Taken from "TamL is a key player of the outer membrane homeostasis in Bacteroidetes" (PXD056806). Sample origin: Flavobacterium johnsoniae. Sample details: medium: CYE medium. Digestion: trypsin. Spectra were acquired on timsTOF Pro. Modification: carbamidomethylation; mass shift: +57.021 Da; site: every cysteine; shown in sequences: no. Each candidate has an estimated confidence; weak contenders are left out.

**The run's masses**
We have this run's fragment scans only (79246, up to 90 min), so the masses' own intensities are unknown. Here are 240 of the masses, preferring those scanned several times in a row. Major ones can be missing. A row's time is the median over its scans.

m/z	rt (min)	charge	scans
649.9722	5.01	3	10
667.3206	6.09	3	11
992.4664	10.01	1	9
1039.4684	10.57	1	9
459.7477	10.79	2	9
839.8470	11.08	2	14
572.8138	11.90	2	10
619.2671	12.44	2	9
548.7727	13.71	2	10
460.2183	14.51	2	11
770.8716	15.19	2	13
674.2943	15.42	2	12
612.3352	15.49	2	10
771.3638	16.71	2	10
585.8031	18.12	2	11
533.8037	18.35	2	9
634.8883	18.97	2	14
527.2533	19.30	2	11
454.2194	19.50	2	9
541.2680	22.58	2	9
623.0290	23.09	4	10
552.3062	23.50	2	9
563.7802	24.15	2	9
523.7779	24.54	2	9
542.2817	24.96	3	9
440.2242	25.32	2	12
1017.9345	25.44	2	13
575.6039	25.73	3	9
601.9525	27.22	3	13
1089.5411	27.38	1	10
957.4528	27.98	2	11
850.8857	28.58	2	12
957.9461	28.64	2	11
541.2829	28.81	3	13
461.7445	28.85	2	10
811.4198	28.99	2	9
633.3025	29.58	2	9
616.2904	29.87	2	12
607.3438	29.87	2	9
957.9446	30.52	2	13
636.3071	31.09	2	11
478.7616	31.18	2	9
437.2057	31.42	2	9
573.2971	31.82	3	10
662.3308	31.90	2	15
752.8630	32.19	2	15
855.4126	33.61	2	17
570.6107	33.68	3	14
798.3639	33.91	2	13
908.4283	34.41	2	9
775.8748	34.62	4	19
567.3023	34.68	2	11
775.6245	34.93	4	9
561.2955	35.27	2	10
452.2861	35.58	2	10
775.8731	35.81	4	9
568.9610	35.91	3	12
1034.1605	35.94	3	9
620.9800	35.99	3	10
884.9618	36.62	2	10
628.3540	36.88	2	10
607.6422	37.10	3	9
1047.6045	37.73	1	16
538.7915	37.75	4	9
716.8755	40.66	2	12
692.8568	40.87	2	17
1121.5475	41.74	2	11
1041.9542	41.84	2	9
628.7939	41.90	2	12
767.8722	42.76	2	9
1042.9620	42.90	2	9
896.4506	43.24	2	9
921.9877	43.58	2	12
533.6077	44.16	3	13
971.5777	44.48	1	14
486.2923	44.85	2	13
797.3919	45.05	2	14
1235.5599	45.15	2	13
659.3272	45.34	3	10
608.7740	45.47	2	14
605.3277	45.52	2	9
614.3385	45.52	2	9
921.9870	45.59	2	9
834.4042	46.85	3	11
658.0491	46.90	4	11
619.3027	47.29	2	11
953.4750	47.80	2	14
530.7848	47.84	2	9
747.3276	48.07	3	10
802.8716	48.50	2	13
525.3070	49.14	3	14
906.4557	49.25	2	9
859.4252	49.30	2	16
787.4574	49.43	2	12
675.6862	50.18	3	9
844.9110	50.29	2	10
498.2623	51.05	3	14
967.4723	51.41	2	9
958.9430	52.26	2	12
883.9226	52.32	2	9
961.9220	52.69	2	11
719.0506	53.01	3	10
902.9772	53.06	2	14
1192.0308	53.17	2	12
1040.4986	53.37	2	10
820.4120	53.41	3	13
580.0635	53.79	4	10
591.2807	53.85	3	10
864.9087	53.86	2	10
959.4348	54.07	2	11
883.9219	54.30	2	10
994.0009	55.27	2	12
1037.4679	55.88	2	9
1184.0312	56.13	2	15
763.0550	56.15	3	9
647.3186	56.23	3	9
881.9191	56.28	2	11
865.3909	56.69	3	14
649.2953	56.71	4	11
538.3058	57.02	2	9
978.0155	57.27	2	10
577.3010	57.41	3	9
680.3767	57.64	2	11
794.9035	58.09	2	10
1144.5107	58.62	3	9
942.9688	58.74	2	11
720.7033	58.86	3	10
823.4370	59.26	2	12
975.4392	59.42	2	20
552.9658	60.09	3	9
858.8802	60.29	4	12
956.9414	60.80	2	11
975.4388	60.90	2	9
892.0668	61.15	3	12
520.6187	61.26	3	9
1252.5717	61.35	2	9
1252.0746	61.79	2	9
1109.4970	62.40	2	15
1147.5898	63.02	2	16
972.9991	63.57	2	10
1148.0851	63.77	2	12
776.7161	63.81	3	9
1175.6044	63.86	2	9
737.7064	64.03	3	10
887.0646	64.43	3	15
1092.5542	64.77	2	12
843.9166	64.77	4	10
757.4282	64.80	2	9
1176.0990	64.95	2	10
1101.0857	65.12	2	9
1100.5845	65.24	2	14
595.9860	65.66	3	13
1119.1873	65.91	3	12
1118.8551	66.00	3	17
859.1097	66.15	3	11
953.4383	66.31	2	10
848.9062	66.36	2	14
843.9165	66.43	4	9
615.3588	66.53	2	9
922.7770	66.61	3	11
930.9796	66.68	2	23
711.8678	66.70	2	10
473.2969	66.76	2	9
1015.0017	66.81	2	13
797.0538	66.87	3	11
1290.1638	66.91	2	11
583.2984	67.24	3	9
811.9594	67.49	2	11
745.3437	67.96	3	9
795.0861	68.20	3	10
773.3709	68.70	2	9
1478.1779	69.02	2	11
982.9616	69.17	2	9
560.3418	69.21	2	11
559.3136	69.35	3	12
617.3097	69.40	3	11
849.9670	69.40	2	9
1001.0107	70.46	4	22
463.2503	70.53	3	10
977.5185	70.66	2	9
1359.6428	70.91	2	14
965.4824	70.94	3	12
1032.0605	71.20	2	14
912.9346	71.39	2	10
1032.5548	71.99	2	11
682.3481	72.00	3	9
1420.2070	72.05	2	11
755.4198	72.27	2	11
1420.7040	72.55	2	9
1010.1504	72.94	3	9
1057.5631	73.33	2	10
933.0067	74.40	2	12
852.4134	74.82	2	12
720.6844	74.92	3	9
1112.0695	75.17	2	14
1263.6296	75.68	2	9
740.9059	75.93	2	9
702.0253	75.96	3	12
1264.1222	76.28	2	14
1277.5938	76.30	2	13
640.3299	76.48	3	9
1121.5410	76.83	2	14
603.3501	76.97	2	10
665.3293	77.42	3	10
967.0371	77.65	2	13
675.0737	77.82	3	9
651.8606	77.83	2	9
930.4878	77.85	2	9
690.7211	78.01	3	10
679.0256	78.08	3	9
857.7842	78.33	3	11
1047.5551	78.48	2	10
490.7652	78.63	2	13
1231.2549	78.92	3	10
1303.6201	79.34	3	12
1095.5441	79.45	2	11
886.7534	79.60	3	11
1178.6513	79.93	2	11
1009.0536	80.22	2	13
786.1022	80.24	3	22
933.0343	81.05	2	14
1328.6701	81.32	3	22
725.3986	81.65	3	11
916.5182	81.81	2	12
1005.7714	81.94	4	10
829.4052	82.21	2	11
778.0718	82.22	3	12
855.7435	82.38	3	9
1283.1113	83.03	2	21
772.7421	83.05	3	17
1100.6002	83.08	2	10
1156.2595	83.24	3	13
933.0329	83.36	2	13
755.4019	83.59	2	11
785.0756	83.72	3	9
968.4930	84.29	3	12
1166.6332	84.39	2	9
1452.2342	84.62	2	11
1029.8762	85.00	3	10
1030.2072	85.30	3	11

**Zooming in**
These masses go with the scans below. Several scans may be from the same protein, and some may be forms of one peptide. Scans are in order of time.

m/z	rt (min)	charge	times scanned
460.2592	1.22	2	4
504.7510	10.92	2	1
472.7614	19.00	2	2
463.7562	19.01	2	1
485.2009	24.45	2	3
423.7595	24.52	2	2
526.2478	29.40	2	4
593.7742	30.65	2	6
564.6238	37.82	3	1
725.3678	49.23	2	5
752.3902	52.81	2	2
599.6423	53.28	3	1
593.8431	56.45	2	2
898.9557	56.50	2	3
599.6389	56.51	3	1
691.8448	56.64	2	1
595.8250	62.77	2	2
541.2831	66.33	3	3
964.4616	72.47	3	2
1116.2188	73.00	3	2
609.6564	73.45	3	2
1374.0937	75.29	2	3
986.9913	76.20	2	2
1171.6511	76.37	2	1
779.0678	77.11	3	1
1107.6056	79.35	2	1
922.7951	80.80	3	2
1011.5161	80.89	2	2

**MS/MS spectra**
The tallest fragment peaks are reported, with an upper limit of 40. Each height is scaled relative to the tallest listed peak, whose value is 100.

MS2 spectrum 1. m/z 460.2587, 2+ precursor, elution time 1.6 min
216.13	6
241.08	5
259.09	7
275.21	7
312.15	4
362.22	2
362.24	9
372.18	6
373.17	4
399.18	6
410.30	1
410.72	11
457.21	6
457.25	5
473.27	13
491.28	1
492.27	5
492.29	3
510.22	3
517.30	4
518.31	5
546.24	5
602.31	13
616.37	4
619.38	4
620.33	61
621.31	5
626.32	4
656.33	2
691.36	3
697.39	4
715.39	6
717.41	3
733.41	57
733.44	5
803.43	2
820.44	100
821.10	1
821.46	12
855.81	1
Peak annotations:
m/z 275.21: y2
m/z 362.24: y3
m/z 372.18: int(IEE)
m/z 410.72: y7++
m/z 473.27: y4-H2O
m/z 491.28: y4
m/z 602.31: y5-H2O
m/z 620.33: y5
m/z 715.39: y6-H2O
m/z 733.41: y6
m/z 803.43: y7-NH3
m/z 820.44: y7
Sequence: VSIEESKK (secure, 99%)
From: Histone H1 (BKM63_20470, A0A1J7BNQ1)

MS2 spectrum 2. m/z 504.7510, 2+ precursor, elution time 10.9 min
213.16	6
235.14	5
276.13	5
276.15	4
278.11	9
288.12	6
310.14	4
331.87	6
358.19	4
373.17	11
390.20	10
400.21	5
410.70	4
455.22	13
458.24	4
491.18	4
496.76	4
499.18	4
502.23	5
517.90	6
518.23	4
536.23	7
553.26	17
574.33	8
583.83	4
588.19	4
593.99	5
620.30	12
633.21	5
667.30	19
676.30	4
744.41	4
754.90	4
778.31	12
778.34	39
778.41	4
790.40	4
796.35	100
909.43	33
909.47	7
Peak annotations:
m/z 213.16: b2
m/z 276.15: y2
m/z 278.11: int(NY)
m/z 373.17: y3-NH3
m/z 390.20: y3
m/z 455.22: y7++
m/z 536.23: y4-NH3
m/z 553.26: y4
m/z 667.30: y5
m/z 778.34: y6-H2O
m/z 796.35: y6
m/z 909.43: y7
Sequence: VIENYNEK (secure, 99%)
From: beta-N-acetylhexosaminidase (Fjoh_4808, A5FAG5)

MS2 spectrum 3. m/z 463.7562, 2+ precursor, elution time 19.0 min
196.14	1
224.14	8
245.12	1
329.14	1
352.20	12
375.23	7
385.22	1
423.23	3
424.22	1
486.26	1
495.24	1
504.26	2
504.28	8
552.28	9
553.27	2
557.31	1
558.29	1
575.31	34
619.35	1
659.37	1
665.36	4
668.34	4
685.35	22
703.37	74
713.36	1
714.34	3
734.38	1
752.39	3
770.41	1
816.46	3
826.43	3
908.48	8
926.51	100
Peak annotations: no assignments
Sequence: none found

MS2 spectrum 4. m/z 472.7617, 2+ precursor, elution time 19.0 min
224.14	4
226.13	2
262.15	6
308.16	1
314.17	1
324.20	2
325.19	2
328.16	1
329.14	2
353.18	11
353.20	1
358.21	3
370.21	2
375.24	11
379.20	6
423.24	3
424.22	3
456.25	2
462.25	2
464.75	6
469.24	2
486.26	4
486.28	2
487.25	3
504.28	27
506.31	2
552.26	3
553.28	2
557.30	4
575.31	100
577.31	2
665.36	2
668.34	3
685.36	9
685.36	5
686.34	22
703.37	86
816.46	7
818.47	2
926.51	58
Peak annotations:
m/z 224.14: b2-H2O
m/z 262.15: y2
m/z 314.17: int(AEI)
m/z 353.18: b3-NH3
m/z 358.21: y3-NH3
m/z 370.21: b3
m/z 375.24: y3
m/z 423.24: b4-H2O
m/z 424.22: b4-NH3
m/z 486.26: y4-H2O
m/z 487.25: y4-NH3
m/z 504.28: y4
m/z 557.30: y5-H2O
m/z 575.31: y5
m/z 665.36: b6-H2O
m/z 685.36: y6-H2O
m/z 686.34: y6-NH3
m/z 703.37: y6
m/z 816.46: y7
Sequence: QLQAEISR (secure, 99%)
From: Periplasmic chaperone for outer membrane proteins Skp (SAMN05444388_108179, A0A1M5RKK8)

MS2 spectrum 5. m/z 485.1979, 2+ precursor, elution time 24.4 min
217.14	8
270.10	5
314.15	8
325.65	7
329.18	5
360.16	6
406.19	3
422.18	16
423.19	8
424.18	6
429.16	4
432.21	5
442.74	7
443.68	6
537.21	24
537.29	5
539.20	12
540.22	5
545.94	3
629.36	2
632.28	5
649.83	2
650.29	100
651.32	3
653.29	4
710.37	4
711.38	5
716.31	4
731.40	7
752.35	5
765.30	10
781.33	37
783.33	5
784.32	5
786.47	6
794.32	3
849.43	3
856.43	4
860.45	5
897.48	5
Peak annotations:
m/z 325.65: y5++
m/z 360.16: int(MLD)
m/z 422.18: y3
m/z 537.21: y4
m/z 632.28: y5-H2O
m/z 650.29: y5
m/z 781.33: y6
Sequence: GMMLDCSR (probable, 90%)
From: beta-N-acetylhexosaminidase (Fjoh_4808, A5FAG5)

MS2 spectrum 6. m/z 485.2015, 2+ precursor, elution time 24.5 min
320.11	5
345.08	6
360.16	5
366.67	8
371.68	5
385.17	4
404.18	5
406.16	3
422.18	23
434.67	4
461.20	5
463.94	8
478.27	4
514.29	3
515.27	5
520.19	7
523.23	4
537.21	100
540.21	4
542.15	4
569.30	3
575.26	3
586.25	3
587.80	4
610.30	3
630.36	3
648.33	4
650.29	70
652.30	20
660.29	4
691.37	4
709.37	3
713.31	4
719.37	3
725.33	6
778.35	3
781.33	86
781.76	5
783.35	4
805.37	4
Same precursor as scan 5 and at about the same time. The peaks in common include scan 5's y3, y4, y5 and y6.
Peak annotations:
m/z 320.11: b3
m/z 360.16: int(MLD)
m/z 422.18: y3
m/z 520.19: int(MLDC)
m/z 537.21: y4
m/z 650.29: y5
m/z 781.33: y6
Sequence: GMMLDCSR (secure, 99%)
From: beta-N-acetylhexosaminidase (Fjoh_4808, A5FAG5)

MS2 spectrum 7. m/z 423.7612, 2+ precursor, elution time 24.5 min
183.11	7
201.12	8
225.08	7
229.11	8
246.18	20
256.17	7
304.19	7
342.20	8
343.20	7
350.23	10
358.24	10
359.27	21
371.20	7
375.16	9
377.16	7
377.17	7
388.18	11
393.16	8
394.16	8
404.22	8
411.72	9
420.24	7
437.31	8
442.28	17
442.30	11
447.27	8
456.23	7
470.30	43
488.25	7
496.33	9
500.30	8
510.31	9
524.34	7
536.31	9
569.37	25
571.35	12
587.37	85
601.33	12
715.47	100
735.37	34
Peak annotations:
m/z 246.18: y2
m/z 342.20: int(DLL)
m/z 358.24: y6++
m/z 359.27: y3
m/z 470.30: int(KDLL)
m/z 488.25: b4
m/z 569.37: y5-H2O
m/z 587.37: y5
m/z 601.33: b5
m/z 715.47: y6
Sequence: MKDLLVK (probable, 95%)
From: Histone H1 (BKM63_20470, A0A1J7BNQ1)

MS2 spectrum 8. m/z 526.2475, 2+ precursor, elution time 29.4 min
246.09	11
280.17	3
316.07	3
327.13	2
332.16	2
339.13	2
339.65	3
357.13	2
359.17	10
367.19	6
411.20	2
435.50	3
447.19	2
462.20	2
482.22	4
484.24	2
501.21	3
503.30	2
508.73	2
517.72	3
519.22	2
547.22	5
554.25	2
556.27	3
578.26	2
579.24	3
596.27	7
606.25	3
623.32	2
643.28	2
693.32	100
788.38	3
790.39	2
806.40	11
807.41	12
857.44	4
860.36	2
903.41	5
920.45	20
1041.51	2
Peak annotations:
m/z 246.09: b2
m/z 327.13: int(PND)
m/z 359.17: b3
m/z 367.19: y3
m/z 482.22: y4
m/z 547.22: int(PNDGY)
m/z 578.26: y5-H2O
m/z 579.24: y5-NH3
m/z 596.27: y5
m/z 693.32: y6
m/z 788.38: y7-H2O
m/z 806.40: y7
m/z 903.41: y8-NH3
m/z 920.45: y8
Sequence: MNLPNDGYK (secure, 99%)
From: beta-N-acetylhexosaminidase (Fjoh_4808, A5FAG5)

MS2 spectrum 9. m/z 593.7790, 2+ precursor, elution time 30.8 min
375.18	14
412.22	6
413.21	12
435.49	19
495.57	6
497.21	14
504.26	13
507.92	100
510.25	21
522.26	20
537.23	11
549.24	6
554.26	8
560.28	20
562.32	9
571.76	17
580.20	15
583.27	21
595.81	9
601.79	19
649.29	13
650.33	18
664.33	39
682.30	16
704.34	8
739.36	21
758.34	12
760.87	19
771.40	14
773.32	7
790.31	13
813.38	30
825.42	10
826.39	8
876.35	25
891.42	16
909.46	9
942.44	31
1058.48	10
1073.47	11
Peak annotations:
m/z 504.26: y4-H2O
m/z 522.26: y4
m/z 537.23: b4
m/z 650.33: y5
m/z 813.38: y6
m/z 942.44: y7
m/z 1073.47: y8
Sequence: IMEYQSYPR (secure, 99%)
From: beta-N-acetylhexosaminidase (Fjoh_4808, A5FAG5)

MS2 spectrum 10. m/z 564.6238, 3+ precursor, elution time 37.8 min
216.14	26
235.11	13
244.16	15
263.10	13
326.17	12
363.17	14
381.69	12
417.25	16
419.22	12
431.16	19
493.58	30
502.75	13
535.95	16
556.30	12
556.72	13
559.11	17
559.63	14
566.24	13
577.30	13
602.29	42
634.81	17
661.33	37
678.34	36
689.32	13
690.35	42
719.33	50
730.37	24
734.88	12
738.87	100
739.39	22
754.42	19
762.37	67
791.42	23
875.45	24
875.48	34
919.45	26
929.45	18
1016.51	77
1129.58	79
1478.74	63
Peak annotations:
m/z 326.17: int(PLD)
m/z 381.69: y6++
m/z 417.25: y3
m/z 502.75: y8++
m/z 661.33: y5
m/z 690.35: y11++
m/z 730.37: y12-NH3++
m/z 738.87: y12++
m/z 762.37: y6
m/z 875.45: y7
Sequence: SKPLDFEITEDRNK (secure, 99%)
From: Protein BatD (Fjoh_0718, A5FM10)

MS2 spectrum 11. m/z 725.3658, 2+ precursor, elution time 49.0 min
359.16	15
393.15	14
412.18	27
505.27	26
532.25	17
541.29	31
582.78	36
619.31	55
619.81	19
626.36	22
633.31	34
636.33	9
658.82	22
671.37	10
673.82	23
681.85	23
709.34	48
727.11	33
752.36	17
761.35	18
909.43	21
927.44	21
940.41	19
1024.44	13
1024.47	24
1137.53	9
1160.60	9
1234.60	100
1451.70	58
Peak annotations:
m/z 541.29: b5
m/z 633.31: y5
m/z 681.85: y11++
m/z 909.43: y7
m/z 1024.44: y8
m/z 1137.53: y9
m/z 1160.60: b10
m/z 1234.60: y10
Sequence: SKPLDFEITEDR (secure, 99%)
From: Protein BatD (Fjoh_0718, A5FM10)

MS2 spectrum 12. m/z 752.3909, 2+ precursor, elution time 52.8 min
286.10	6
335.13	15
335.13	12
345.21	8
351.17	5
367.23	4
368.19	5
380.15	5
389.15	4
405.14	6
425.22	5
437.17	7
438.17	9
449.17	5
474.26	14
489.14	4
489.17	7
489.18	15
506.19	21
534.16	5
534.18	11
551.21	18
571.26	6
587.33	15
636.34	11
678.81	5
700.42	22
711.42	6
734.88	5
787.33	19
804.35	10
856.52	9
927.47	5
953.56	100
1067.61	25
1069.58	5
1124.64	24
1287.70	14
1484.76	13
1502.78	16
Peak annotations:
m/z 335.13: int(YGN)
m/z 345.21: y3
m/z 367.23: int(PGVI)
m/z 368.19: int(NPGV)
m/z 380.15: b3
m/z 437.17: b4
m/z 474.26: y4
m/z 534.18: b5-NH3
m/z 551.21: b5
m/z 587.33: y5
m/z 700.42: y6
m/z 787.33: b8-NH3
m/z 804.35: b8
m/z 856.52: y8
m/z 953.56: y9
m/z 1067.61: y10
m/z 1124.64: y11
m/z 1287.70: y12
Sequence: SEYGNPGVIIETPK (secure, 99%)
From: Protein BatD (Fjoh_0718, A5FM10)

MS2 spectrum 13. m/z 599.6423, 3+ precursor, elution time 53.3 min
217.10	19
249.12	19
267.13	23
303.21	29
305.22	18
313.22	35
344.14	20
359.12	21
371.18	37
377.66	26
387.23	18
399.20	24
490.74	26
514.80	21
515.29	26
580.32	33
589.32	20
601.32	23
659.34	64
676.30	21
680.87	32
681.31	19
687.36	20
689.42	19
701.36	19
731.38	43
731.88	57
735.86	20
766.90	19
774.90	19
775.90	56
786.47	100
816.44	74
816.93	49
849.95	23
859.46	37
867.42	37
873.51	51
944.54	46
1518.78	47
Peak annotations:
m/z 249.12: b2
m/z 344.14: int(EDV)
m/z 689.42: y6
m/z 701.36: y13++
m/z 774.90: y14++
m/z 786.47: y7
m/z 873.51: y8
m/z 944.54: y9
Sequence: TFFNEDVASPSVKVEK (probable, 90%)
From: beta-N-acetylhexosaminidase (Fjoh_4808, A5FAG5)

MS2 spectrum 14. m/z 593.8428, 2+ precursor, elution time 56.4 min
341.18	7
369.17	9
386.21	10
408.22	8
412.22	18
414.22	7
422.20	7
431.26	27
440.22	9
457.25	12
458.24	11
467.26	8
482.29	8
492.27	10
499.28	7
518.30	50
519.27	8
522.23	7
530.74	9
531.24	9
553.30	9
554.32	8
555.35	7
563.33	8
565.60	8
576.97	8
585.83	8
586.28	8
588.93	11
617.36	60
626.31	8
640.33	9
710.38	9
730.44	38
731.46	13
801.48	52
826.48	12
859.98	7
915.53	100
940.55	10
Peak annotations:
m/z 369.17: b4-NH3
m/z 386.21: b4
m/z 431.26: y4
m/z 440.22: b5-NH3
m/z 457.25: b5
m/z 518.30: y5
m/z 553.30: b6-NH3
m/z 617.36: y6
m/z 730.44: y7
m/z 801.48: y8
m/z 915.53: y9
Sequence: TGINAIVSIGNK (secure, 99%)
From: beta-N-acetylhexosaminidase (Fjoh_4808, A5FAG5)

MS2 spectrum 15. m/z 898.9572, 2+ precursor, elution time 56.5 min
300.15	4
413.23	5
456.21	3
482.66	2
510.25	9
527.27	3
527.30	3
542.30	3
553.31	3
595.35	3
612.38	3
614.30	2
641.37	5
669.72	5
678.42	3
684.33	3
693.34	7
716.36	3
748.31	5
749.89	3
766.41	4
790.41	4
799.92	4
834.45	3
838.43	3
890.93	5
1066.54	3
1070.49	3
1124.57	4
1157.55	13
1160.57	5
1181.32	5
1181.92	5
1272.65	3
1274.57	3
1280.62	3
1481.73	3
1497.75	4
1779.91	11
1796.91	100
Peak annotations:
m/z 300.15: b3
m/z 413.23: b4
m/z 510.25: b5-NH3
m/z 527.27: b5
m/z 684.33: y12-NH3++
m/z 838.43: b8-H2O
m/z 1070.49: y9
m/z 1497.75: y13
Sequence: AEVLNISENISEHVDK (probable, 90%)
From: beta-N-acetylhexosaminidase (Fjoh_4808, A5FAG5)

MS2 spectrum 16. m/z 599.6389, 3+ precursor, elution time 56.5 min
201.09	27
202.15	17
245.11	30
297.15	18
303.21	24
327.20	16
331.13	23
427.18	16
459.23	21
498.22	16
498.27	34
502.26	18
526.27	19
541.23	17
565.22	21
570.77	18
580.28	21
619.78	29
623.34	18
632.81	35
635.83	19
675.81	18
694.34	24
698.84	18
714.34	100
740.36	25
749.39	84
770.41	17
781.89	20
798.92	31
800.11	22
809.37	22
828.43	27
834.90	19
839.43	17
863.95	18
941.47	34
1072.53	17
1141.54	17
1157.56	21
Peak annotations:
m/z 201.09: b2
m/z 245.11: y2-NH3
m/z 331.13: int(SEN)
m/z 498.27: y4
m/z 570.77: y10-NH3++
m/z 623.34: b6-NH3
m/z 635.83: y11++
m/z 714.34: y6
m/z 749.39: y13++
m/z 798.92: y14++
m/z 839.43: b8-NH3
m/z 941.47: y8
m/z 1157.56: y10
Sequence: AEVLNISENISEHVDK (probable, 90%)
From: beta-N-acetylhexosaminidase (Fjoh_4808, A5FAG5)

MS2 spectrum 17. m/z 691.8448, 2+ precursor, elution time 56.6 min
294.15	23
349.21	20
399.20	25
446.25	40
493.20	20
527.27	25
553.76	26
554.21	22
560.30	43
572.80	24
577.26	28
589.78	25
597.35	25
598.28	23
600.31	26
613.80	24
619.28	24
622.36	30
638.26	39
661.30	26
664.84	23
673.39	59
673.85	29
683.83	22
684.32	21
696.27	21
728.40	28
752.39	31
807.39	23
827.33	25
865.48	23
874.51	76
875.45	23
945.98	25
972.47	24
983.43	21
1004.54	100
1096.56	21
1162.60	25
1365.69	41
Peak annotations:
m/z 349.21: y3
m/z 446.25: y4
m/z 560.30: y5
m/z 572.80: y11-H2O++
m/z 673.39: y6
m/z 1004.54: y9
m/z 1162.60: y11
Sequence: GYGTMSILNPTTK (probable, 90%)
From: Protein BatD (Fjoh_0718, A5FM10)

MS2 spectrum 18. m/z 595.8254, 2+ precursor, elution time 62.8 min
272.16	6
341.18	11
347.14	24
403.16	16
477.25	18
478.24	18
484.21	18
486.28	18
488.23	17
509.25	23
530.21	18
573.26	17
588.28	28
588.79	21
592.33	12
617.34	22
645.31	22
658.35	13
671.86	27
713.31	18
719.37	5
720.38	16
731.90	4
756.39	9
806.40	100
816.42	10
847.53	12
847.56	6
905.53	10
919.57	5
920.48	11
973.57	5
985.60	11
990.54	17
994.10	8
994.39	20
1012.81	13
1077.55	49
Peak annotations:
m/z 272.16: b3
m/z 477.25: y4
m/z 719.37: y6
m/z 806.40: y7
m/z 990.54: y9
m/z 1077.55: y10
Sequence: ISALSEIGWSK (secure, 99%)
From: beta-N-acetylhexosaminidase (Fjoh_4808, A5FAG5)

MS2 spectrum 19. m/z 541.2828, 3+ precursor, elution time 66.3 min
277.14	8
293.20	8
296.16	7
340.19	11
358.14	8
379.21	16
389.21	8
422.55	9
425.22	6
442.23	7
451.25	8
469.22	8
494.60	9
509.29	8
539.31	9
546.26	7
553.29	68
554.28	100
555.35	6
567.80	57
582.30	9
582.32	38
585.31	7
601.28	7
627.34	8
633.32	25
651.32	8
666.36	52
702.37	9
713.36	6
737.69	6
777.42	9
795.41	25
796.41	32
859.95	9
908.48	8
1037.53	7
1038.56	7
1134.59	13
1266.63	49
Peak annotations:
m/z 358.14: int(MPE)
m/z 389.21: y7-H2O++
m/z 553.29: y5
m/z 567.80: y10++
m/z 585.31: b6
m/z 633.32: y11++
m/z 666.36: y6
m/z 795.41: y7
m/z 908.48: y8
m/z 1037.53: y9
m/z 1134.59: y10
Sequence: GISVMPEIEIPGHSR (secure, 99%)
From: beta-N-acetylhexosaminidase (Fjoh_4808, A5FAG5)

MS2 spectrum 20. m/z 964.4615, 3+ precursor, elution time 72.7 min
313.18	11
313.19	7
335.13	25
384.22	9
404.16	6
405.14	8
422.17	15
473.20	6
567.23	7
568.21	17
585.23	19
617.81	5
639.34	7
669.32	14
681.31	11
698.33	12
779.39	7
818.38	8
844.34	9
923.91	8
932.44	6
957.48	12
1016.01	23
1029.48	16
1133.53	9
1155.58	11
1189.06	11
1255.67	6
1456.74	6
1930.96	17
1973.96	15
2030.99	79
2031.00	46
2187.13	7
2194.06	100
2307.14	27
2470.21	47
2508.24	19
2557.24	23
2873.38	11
Peak annotations:
m/z 335.13: b3
m/z 384.22: y6++
m/z 404.16: b4-H2O
m/z 405.14: b4-NH3
m/z 422.17: b4
m/z 567.23: b5-H2O
m/z 568.21: b5-NH3
m/z 585.23: b5
m/z 639.34: y5
m/z 698.33: b6
m/z 844.34: b7-NH3
m/z 1016.01: y19++
m/z 1973.96: y18
m/z 2030.99: y19
m/z 2194.06: y20
m/z 2307.14: y21
m/z 2470.21: y22
m/z 2557.24: y23
Sequence: NGYSYIYGTGDAATVLYAEDKYDITK (probable, 90%)
From: Periplasmic chaperone for outer membrane proteins Skp (SAMN05444388_108179, A0A1M5RKK8)

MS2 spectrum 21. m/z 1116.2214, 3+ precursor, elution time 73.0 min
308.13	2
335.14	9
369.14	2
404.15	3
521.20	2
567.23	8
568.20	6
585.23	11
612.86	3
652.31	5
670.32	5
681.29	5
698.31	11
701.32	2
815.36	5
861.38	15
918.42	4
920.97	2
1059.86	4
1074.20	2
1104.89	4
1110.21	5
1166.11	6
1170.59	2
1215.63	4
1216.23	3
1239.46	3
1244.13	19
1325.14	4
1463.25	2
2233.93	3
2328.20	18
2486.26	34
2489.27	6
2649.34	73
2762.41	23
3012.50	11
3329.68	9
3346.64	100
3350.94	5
Compared with scan 20, this peptide measures about 455.28 Da heavier. Shared peaks include scan 20's b3, b5 and b6. Moved by the same mass: scan 20's y19 to 2486.26 (y23 here), y20 to 2649.34 (y24 here), y21 to 2762.41 (y25 here), y23 to 3012.50 (y27 here).
Peak annotations:
m/z 308.13: int(GYS)
m/z 335.14: b3
m/z 404.15: b4-H2O
m/z 567.23: b5-H2O
m/z 568.20: b5-NH3
m/z 585.23: b5
m/z 670.32: a6
m/z 681.29: b6-NH3
m/z 698.31: b6
m/z 861.38: b7
m/z 1110.21: p-H2O+++
m/z 1463.25: y26++
m/z 2328.20: y21
m/z 2486.26: y23
m/z 2649.34: y24
m/z 2762.41: y25
m/z 3012.50: y27
m/z 3346.64: p
Sequence: NGYSYIYGTGDAATVLYAEDKYDITKEVVK (uncertain, 60%)
From: Periplasmic chaperone for outer membrane proteins Skp (SAMN05444388_108179, A0A1M5RKK8), if the peptide is right

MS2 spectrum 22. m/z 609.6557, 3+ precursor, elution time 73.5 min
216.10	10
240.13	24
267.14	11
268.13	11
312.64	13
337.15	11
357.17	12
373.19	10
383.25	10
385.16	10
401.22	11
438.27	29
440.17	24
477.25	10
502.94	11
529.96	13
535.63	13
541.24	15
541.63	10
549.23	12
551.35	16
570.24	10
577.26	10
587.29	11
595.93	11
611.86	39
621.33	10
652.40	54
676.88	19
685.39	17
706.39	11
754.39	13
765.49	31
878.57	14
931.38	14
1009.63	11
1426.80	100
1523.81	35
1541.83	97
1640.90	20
Peak annotations:
m/z 216.10: int(TN)
m/z 268.13: b3-H2O
m/z 383.25: y6++
m/z 438.27: y3
m/z 440.17: b5-H2O
m/z 551.35: y4
m/z 611.86: y10++
m/z 652.40: y5
m/z 676.88: y11-NH3++
m/z 685.39: y11++
m/z 765.49: y6
m/z 878.57: y7
m/z 931.38: b9-H2O
m/z 1426.80: y12
m/z 1523.81: y13-H2O
m/z 1541.83: y13
m/z 1640.90: y14
Sequence: EGVDGFTNEIITLYKK (secure, 99%)
From: Thioredoxin-like (SAMN05444388_1257, A0A1M5W811)

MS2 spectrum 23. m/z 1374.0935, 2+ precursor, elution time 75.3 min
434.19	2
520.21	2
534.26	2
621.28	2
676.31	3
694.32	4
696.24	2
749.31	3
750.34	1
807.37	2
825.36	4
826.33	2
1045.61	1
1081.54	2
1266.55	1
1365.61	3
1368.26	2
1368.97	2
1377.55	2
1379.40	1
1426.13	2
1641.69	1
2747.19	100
Peak annotations:
m/z 534.26: y4
m/z 621.28: y5
m/z 676.31: b6-H2O
m/z 694.32: b6
m/z 807.37: b7-H2O
m/z 825.36: b7
m/z 1365.61: p-NH3++
m/z 2747.19: p
Sequence: GYQTIMMPGQYTYFDMAQSETER (uncertain, 60%)
From: beta-N-acetylhexosaminidase (Fjoh_4808, A5FAG5), if the peptide is right

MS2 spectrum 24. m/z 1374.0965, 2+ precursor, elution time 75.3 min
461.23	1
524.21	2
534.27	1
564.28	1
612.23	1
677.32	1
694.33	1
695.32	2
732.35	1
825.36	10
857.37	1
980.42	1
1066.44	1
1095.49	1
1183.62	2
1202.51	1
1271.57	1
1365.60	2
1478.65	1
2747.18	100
Peak annotations:
m/z 694.33: b6
m/z 825.36: b7
m/z 1066.44: y9
m/z 1365.60: p-NH3++
m/z 2747.18: p
Sequence: GYQTIMMPGQYTYFDMAQSETER (uncertain, 60%)
From: beta-N-acetylhexosaminidase (Fjoh_4808, A5FAG5), if the peptide is right

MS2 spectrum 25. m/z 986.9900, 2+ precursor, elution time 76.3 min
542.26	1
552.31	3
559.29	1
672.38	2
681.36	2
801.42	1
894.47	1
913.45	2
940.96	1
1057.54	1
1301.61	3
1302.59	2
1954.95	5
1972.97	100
Peak annotations:
m/z 542.26: b5-NH3
m/z 552.31: y4
m/z 559.29: b5
m/z 672.38: b6
m/z 681.36: y5
m/z 801.42: b7
m/z 894.47: y7
m/z 913.45: y15++
m/z 1057.54: y8
m/z 1301.61: y10
m/z 1972.97: p
Sequence: FPISNLEDYNVETYLR (probable, 90%)
From: beta-N-acetylhexosaminidase (Fjoh_4808, A5FAG5)

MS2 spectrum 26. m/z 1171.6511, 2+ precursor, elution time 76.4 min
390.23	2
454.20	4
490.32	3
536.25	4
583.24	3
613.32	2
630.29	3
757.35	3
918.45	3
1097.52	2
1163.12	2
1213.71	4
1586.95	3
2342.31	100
Peak annotations:
m/z 390.23: y3
m/z 454.20: b4-NH3
m/z 583.24: b5-NH3
m/z 1163.12: p-NH3++
m/z 1213.71: y11
m/z 1586.95: y14
Sequence: VEQNEGVFIIPSSVQIIVDKK (uncertain, 60%)
From: beta-N-acetylhexosaminidase (Fjoh_4808, A5FAG5), if the peptide is right

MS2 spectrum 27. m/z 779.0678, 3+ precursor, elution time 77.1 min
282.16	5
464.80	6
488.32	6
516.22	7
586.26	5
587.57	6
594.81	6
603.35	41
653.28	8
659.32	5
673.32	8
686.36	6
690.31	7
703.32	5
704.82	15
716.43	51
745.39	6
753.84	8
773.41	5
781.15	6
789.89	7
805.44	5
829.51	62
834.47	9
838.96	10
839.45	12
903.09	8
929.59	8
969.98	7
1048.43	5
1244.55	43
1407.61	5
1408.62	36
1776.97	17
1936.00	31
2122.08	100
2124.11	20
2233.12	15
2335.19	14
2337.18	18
Peak annotations:
m/z 464.80: y8++
m/z 488.32: y4
m/z 603.35: y5
m/z 716.43: y6
m/z 829.51: y7
m/z 838.96: y14++
m/z 1244.55: b10
m/z 1407.61: b11
m/z 1936.00: y16
m/z 2122.08: y17
m/z 2335.19: p
Sequence: NVWCVGREENYVLLDSIIR (secure, 99%)
From: beta-N-acetylhexosaminidase (Fjoh_4808, A5FAG5)

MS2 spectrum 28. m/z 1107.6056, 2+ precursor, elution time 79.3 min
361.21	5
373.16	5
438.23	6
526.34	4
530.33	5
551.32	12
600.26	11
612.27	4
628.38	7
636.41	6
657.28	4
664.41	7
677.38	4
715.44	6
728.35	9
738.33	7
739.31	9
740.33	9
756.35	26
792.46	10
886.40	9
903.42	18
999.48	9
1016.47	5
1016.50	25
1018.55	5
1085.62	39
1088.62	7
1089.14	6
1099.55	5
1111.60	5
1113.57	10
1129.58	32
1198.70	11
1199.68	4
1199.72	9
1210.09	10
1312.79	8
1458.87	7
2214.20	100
Peak annotations:
m/z 361.21: y3
m/z 600.26: b5
m/z 657.28: b6
m/z 715.44: y6
m/z 728.35: a7
m/z 738.33: b7-H2O
m/z 756.35: b7
m/z 886.40: b8-NH3
m/z 903.42: b8
m/z 999.48: b9-NH3
m/z 1016.50: b9
m/z 1085.62: y10
m/z 1111.60: b10-H2O
m/z 1129.58: b10
m/z 1198.70: y11
m/z 1458.87: y13
m/z 2214.20: p
Sequence: VEQNEGVFIIPSSVQIIVDK (probable, 90%)
From: beta-N-acetylhexosaminidase (Fjoh_4808, A5FAG5)

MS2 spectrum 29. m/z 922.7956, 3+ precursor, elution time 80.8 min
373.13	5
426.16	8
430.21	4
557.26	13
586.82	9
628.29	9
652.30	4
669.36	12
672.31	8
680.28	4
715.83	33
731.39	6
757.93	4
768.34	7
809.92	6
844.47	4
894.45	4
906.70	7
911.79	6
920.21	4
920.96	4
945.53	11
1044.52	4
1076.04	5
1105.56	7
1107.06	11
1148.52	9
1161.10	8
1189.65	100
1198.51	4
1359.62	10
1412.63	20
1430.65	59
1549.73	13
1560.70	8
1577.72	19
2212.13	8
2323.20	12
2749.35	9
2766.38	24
Peak annotations:
m/z 373.13: b3
m/z 426.16: b4-H2O
m/z 557.26: b5
m/z 628.29: b6
m/z 715.83: b14++
m/z 731.39: y7
m/z 809.92: y16++
m/z 844.47: y8
m/z 945.53: y9
m/z 1105.56: y21++
m/z 1148.52: b10
m/z 1189.65: y11
m/z 1359.62: b13
m/z 1412.63: b14-H2O
m/z 1430.65: b14
m/z 1549.73: a15
m/z 1560.70: b15-NH3
m/z 1577.72: b15
m/z 2323.20: y22
Sequence: ENEALADKYNPGGAFPFTLLLDADGK (probable, 90%)
From: Thioredoxin-like (SAMN05444388_1257, A0A1M5W811)

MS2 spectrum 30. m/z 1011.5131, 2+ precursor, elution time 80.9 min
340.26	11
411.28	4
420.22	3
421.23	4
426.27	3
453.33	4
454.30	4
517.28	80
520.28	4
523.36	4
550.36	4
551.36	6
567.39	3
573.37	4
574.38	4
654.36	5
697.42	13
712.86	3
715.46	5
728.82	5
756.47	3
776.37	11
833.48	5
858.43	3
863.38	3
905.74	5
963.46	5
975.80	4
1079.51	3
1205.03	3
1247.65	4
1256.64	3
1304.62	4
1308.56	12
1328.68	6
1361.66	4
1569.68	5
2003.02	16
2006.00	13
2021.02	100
Peak annotations:
m/z 340.26: b3
m/z 420.22: y3
m/z 517.28: y4
m/z 550.36: b5-NH3
m/z 567.39: b5
m/z 697.42: b6-NH3
m/z 776.37: y6
m/z 1308.56: y11
m/z 1569.68: y13
Sequence: LILLNFSGSDWCVPCIK (probable, 90%)
From: Thioredoxin-like (SAMN05444388_1257, A0A1M5W811)

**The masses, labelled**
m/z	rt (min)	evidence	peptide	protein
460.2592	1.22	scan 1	VSIEESKK	Histone H1 (A0A1J7BNQ1)
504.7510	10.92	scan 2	VIENYNEK	beta-N-acetylhexosaminidase (A5FAG5)
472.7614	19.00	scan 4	QLQAEISR	Periplasmic chaperone for outer membrane proteins Skp (A0A1M5RKK8)
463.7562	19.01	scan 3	not assigned	-
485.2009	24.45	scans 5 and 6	GMMLDCSR	beta-N-acetylhexosaminidase (A5FAG5)
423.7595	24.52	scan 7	MKDLLVK	Histone H1 (A0A1J7BNQ1)
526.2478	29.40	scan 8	MNLPNDGYK	beta-N-acetylhexosaminidase (A5FAG5)
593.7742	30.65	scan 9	IMEYQSYPR	beta-N-acetylhexosaminidase (A5FAG5)
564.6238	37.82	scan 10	SKPLDFEITEDRNK	Protein BatD (A5FM10)
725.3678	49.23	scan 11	SKPLDFEITEDR	Protein BatD (A5FM10)
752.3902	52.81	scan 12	SEYGNPGVIIETPK	Protein BatD (A5FM10)
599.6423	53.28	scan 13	TFFNEDVASPSVKVEK	beta-N-acetylhexosaminidase (A5FAG5)
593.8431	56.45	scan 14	TGINAIVSIGNK	beta-N-acetylhexosaminidase (A5FAG5)
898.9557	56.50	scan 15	AEVLNISENISEHVDK	beta-N-acetylhexosaminidase (A5FAG5)
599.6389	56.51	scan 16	AEVLNISENISEHVDK	beta-N-acetylhexosaminidase (A5FAG5)
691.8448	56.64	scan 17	GYGTMSILNPTTK	Protein BatD (A5FM10)
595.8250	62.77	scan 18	ISALSEIGWSK	beta-N-acetylhexosaminidase (A5FAG5)
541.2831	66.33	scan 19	GISVMPEIEIPGHSR	beta-N-acetylhexosaminidase (A5FAG5)
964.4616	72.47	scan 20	NGYSYIYGTGDAATVLYAEDKYDITK	Periplasmic chaperone for outer membrane proteins Skp (A0A1M5RKK8)
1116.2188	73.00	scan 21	NGYSYIYGTGDAATVLYAEDKYDITKEVVK (uncertain)	Periplasmic chaperone for outer membrane proteins Skp (A0A1M5RKK8), if the peptide is right
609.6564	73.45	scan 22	EGVDGFTNEIITLYKK	Thioredoxin-like (A0A1M5W811)
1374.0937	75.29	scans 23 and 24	GYQTIMMPGQYTYFDMAQSETER (uncertain)	beta-N-acetylhexosaminidase (A5FAG5), if the peptide is right
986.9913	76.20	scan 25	FPISNLEDYNVETYLR	beta-N-acetylhexosaminidase (A5FAG5)
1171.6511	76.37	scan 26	VEQNEGVFIIPSSVQIIVDKK (uncertain)	beta-N-acetylhexosaminidase (A5FAG5), if the peptide is right
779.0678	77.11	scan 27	NVWCVGREENYVLLDSIIR	beta-N-acetylhexosaminidase (A5FAG5)
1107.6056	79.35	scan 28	VEQNEGVFIIPSSVQIIVDK	beta-N-acetylhexosaminidase (A5FAG5)
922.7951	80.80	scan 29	ENEALADKYNPGGAFPFTLLLDADGK	Thioredoxin-like (A0A1M5W811)
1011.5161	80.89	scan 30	LILLNFSGSDWCVPCIK	Thioredoxin-like (A0A1M5W811)

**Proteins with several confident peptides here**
- Scans 1 and 7: 2 peptides of Histone H1 (BKM63_20470, A0A1J7BNQ1). These scans cover residues 1-7 and 51-58 of its 58 residues.
- Scans 2, 5, 6, 8, 9, 13, 14, 15, 16, 18, 19, 25, 27 and 28: 12 peptides of beta-N-acetylhexosaminidase (Fjoh_4808, A5FAG5). These scans cover residues 32-51, 68-79, 93-101, 155-162, 249-263, 289-307, 476-495, 580-595, 606-621, 671-678 and 723-738 of its 834 residues. Scans 23, 24 and 26 may belong here too.
- Scans 4 and 20: 2 peptides of Periplasmic chaperone for outer membrane proteins Skp (SAMN05444388_108179, A0A1M5RKK8). These scans cover residues 60-67 and 138-163 of its 192 residues. Scan 21 may belong here too.
- Scans 10, 11, 12 and 17: 4 peptides of Protein BatD (Fjoh_0718, A5FM10). These scans cover residues 274-287, 380-393 and 481-493 of its 543 residues.
- Scans 22, 29 and 30: 3 peptides of Thioredoxin-like (SAMN05444388_1257, A0A1M5W811). These scans cover residues 35-51, 92-117 and 128-143 of its 146 residues.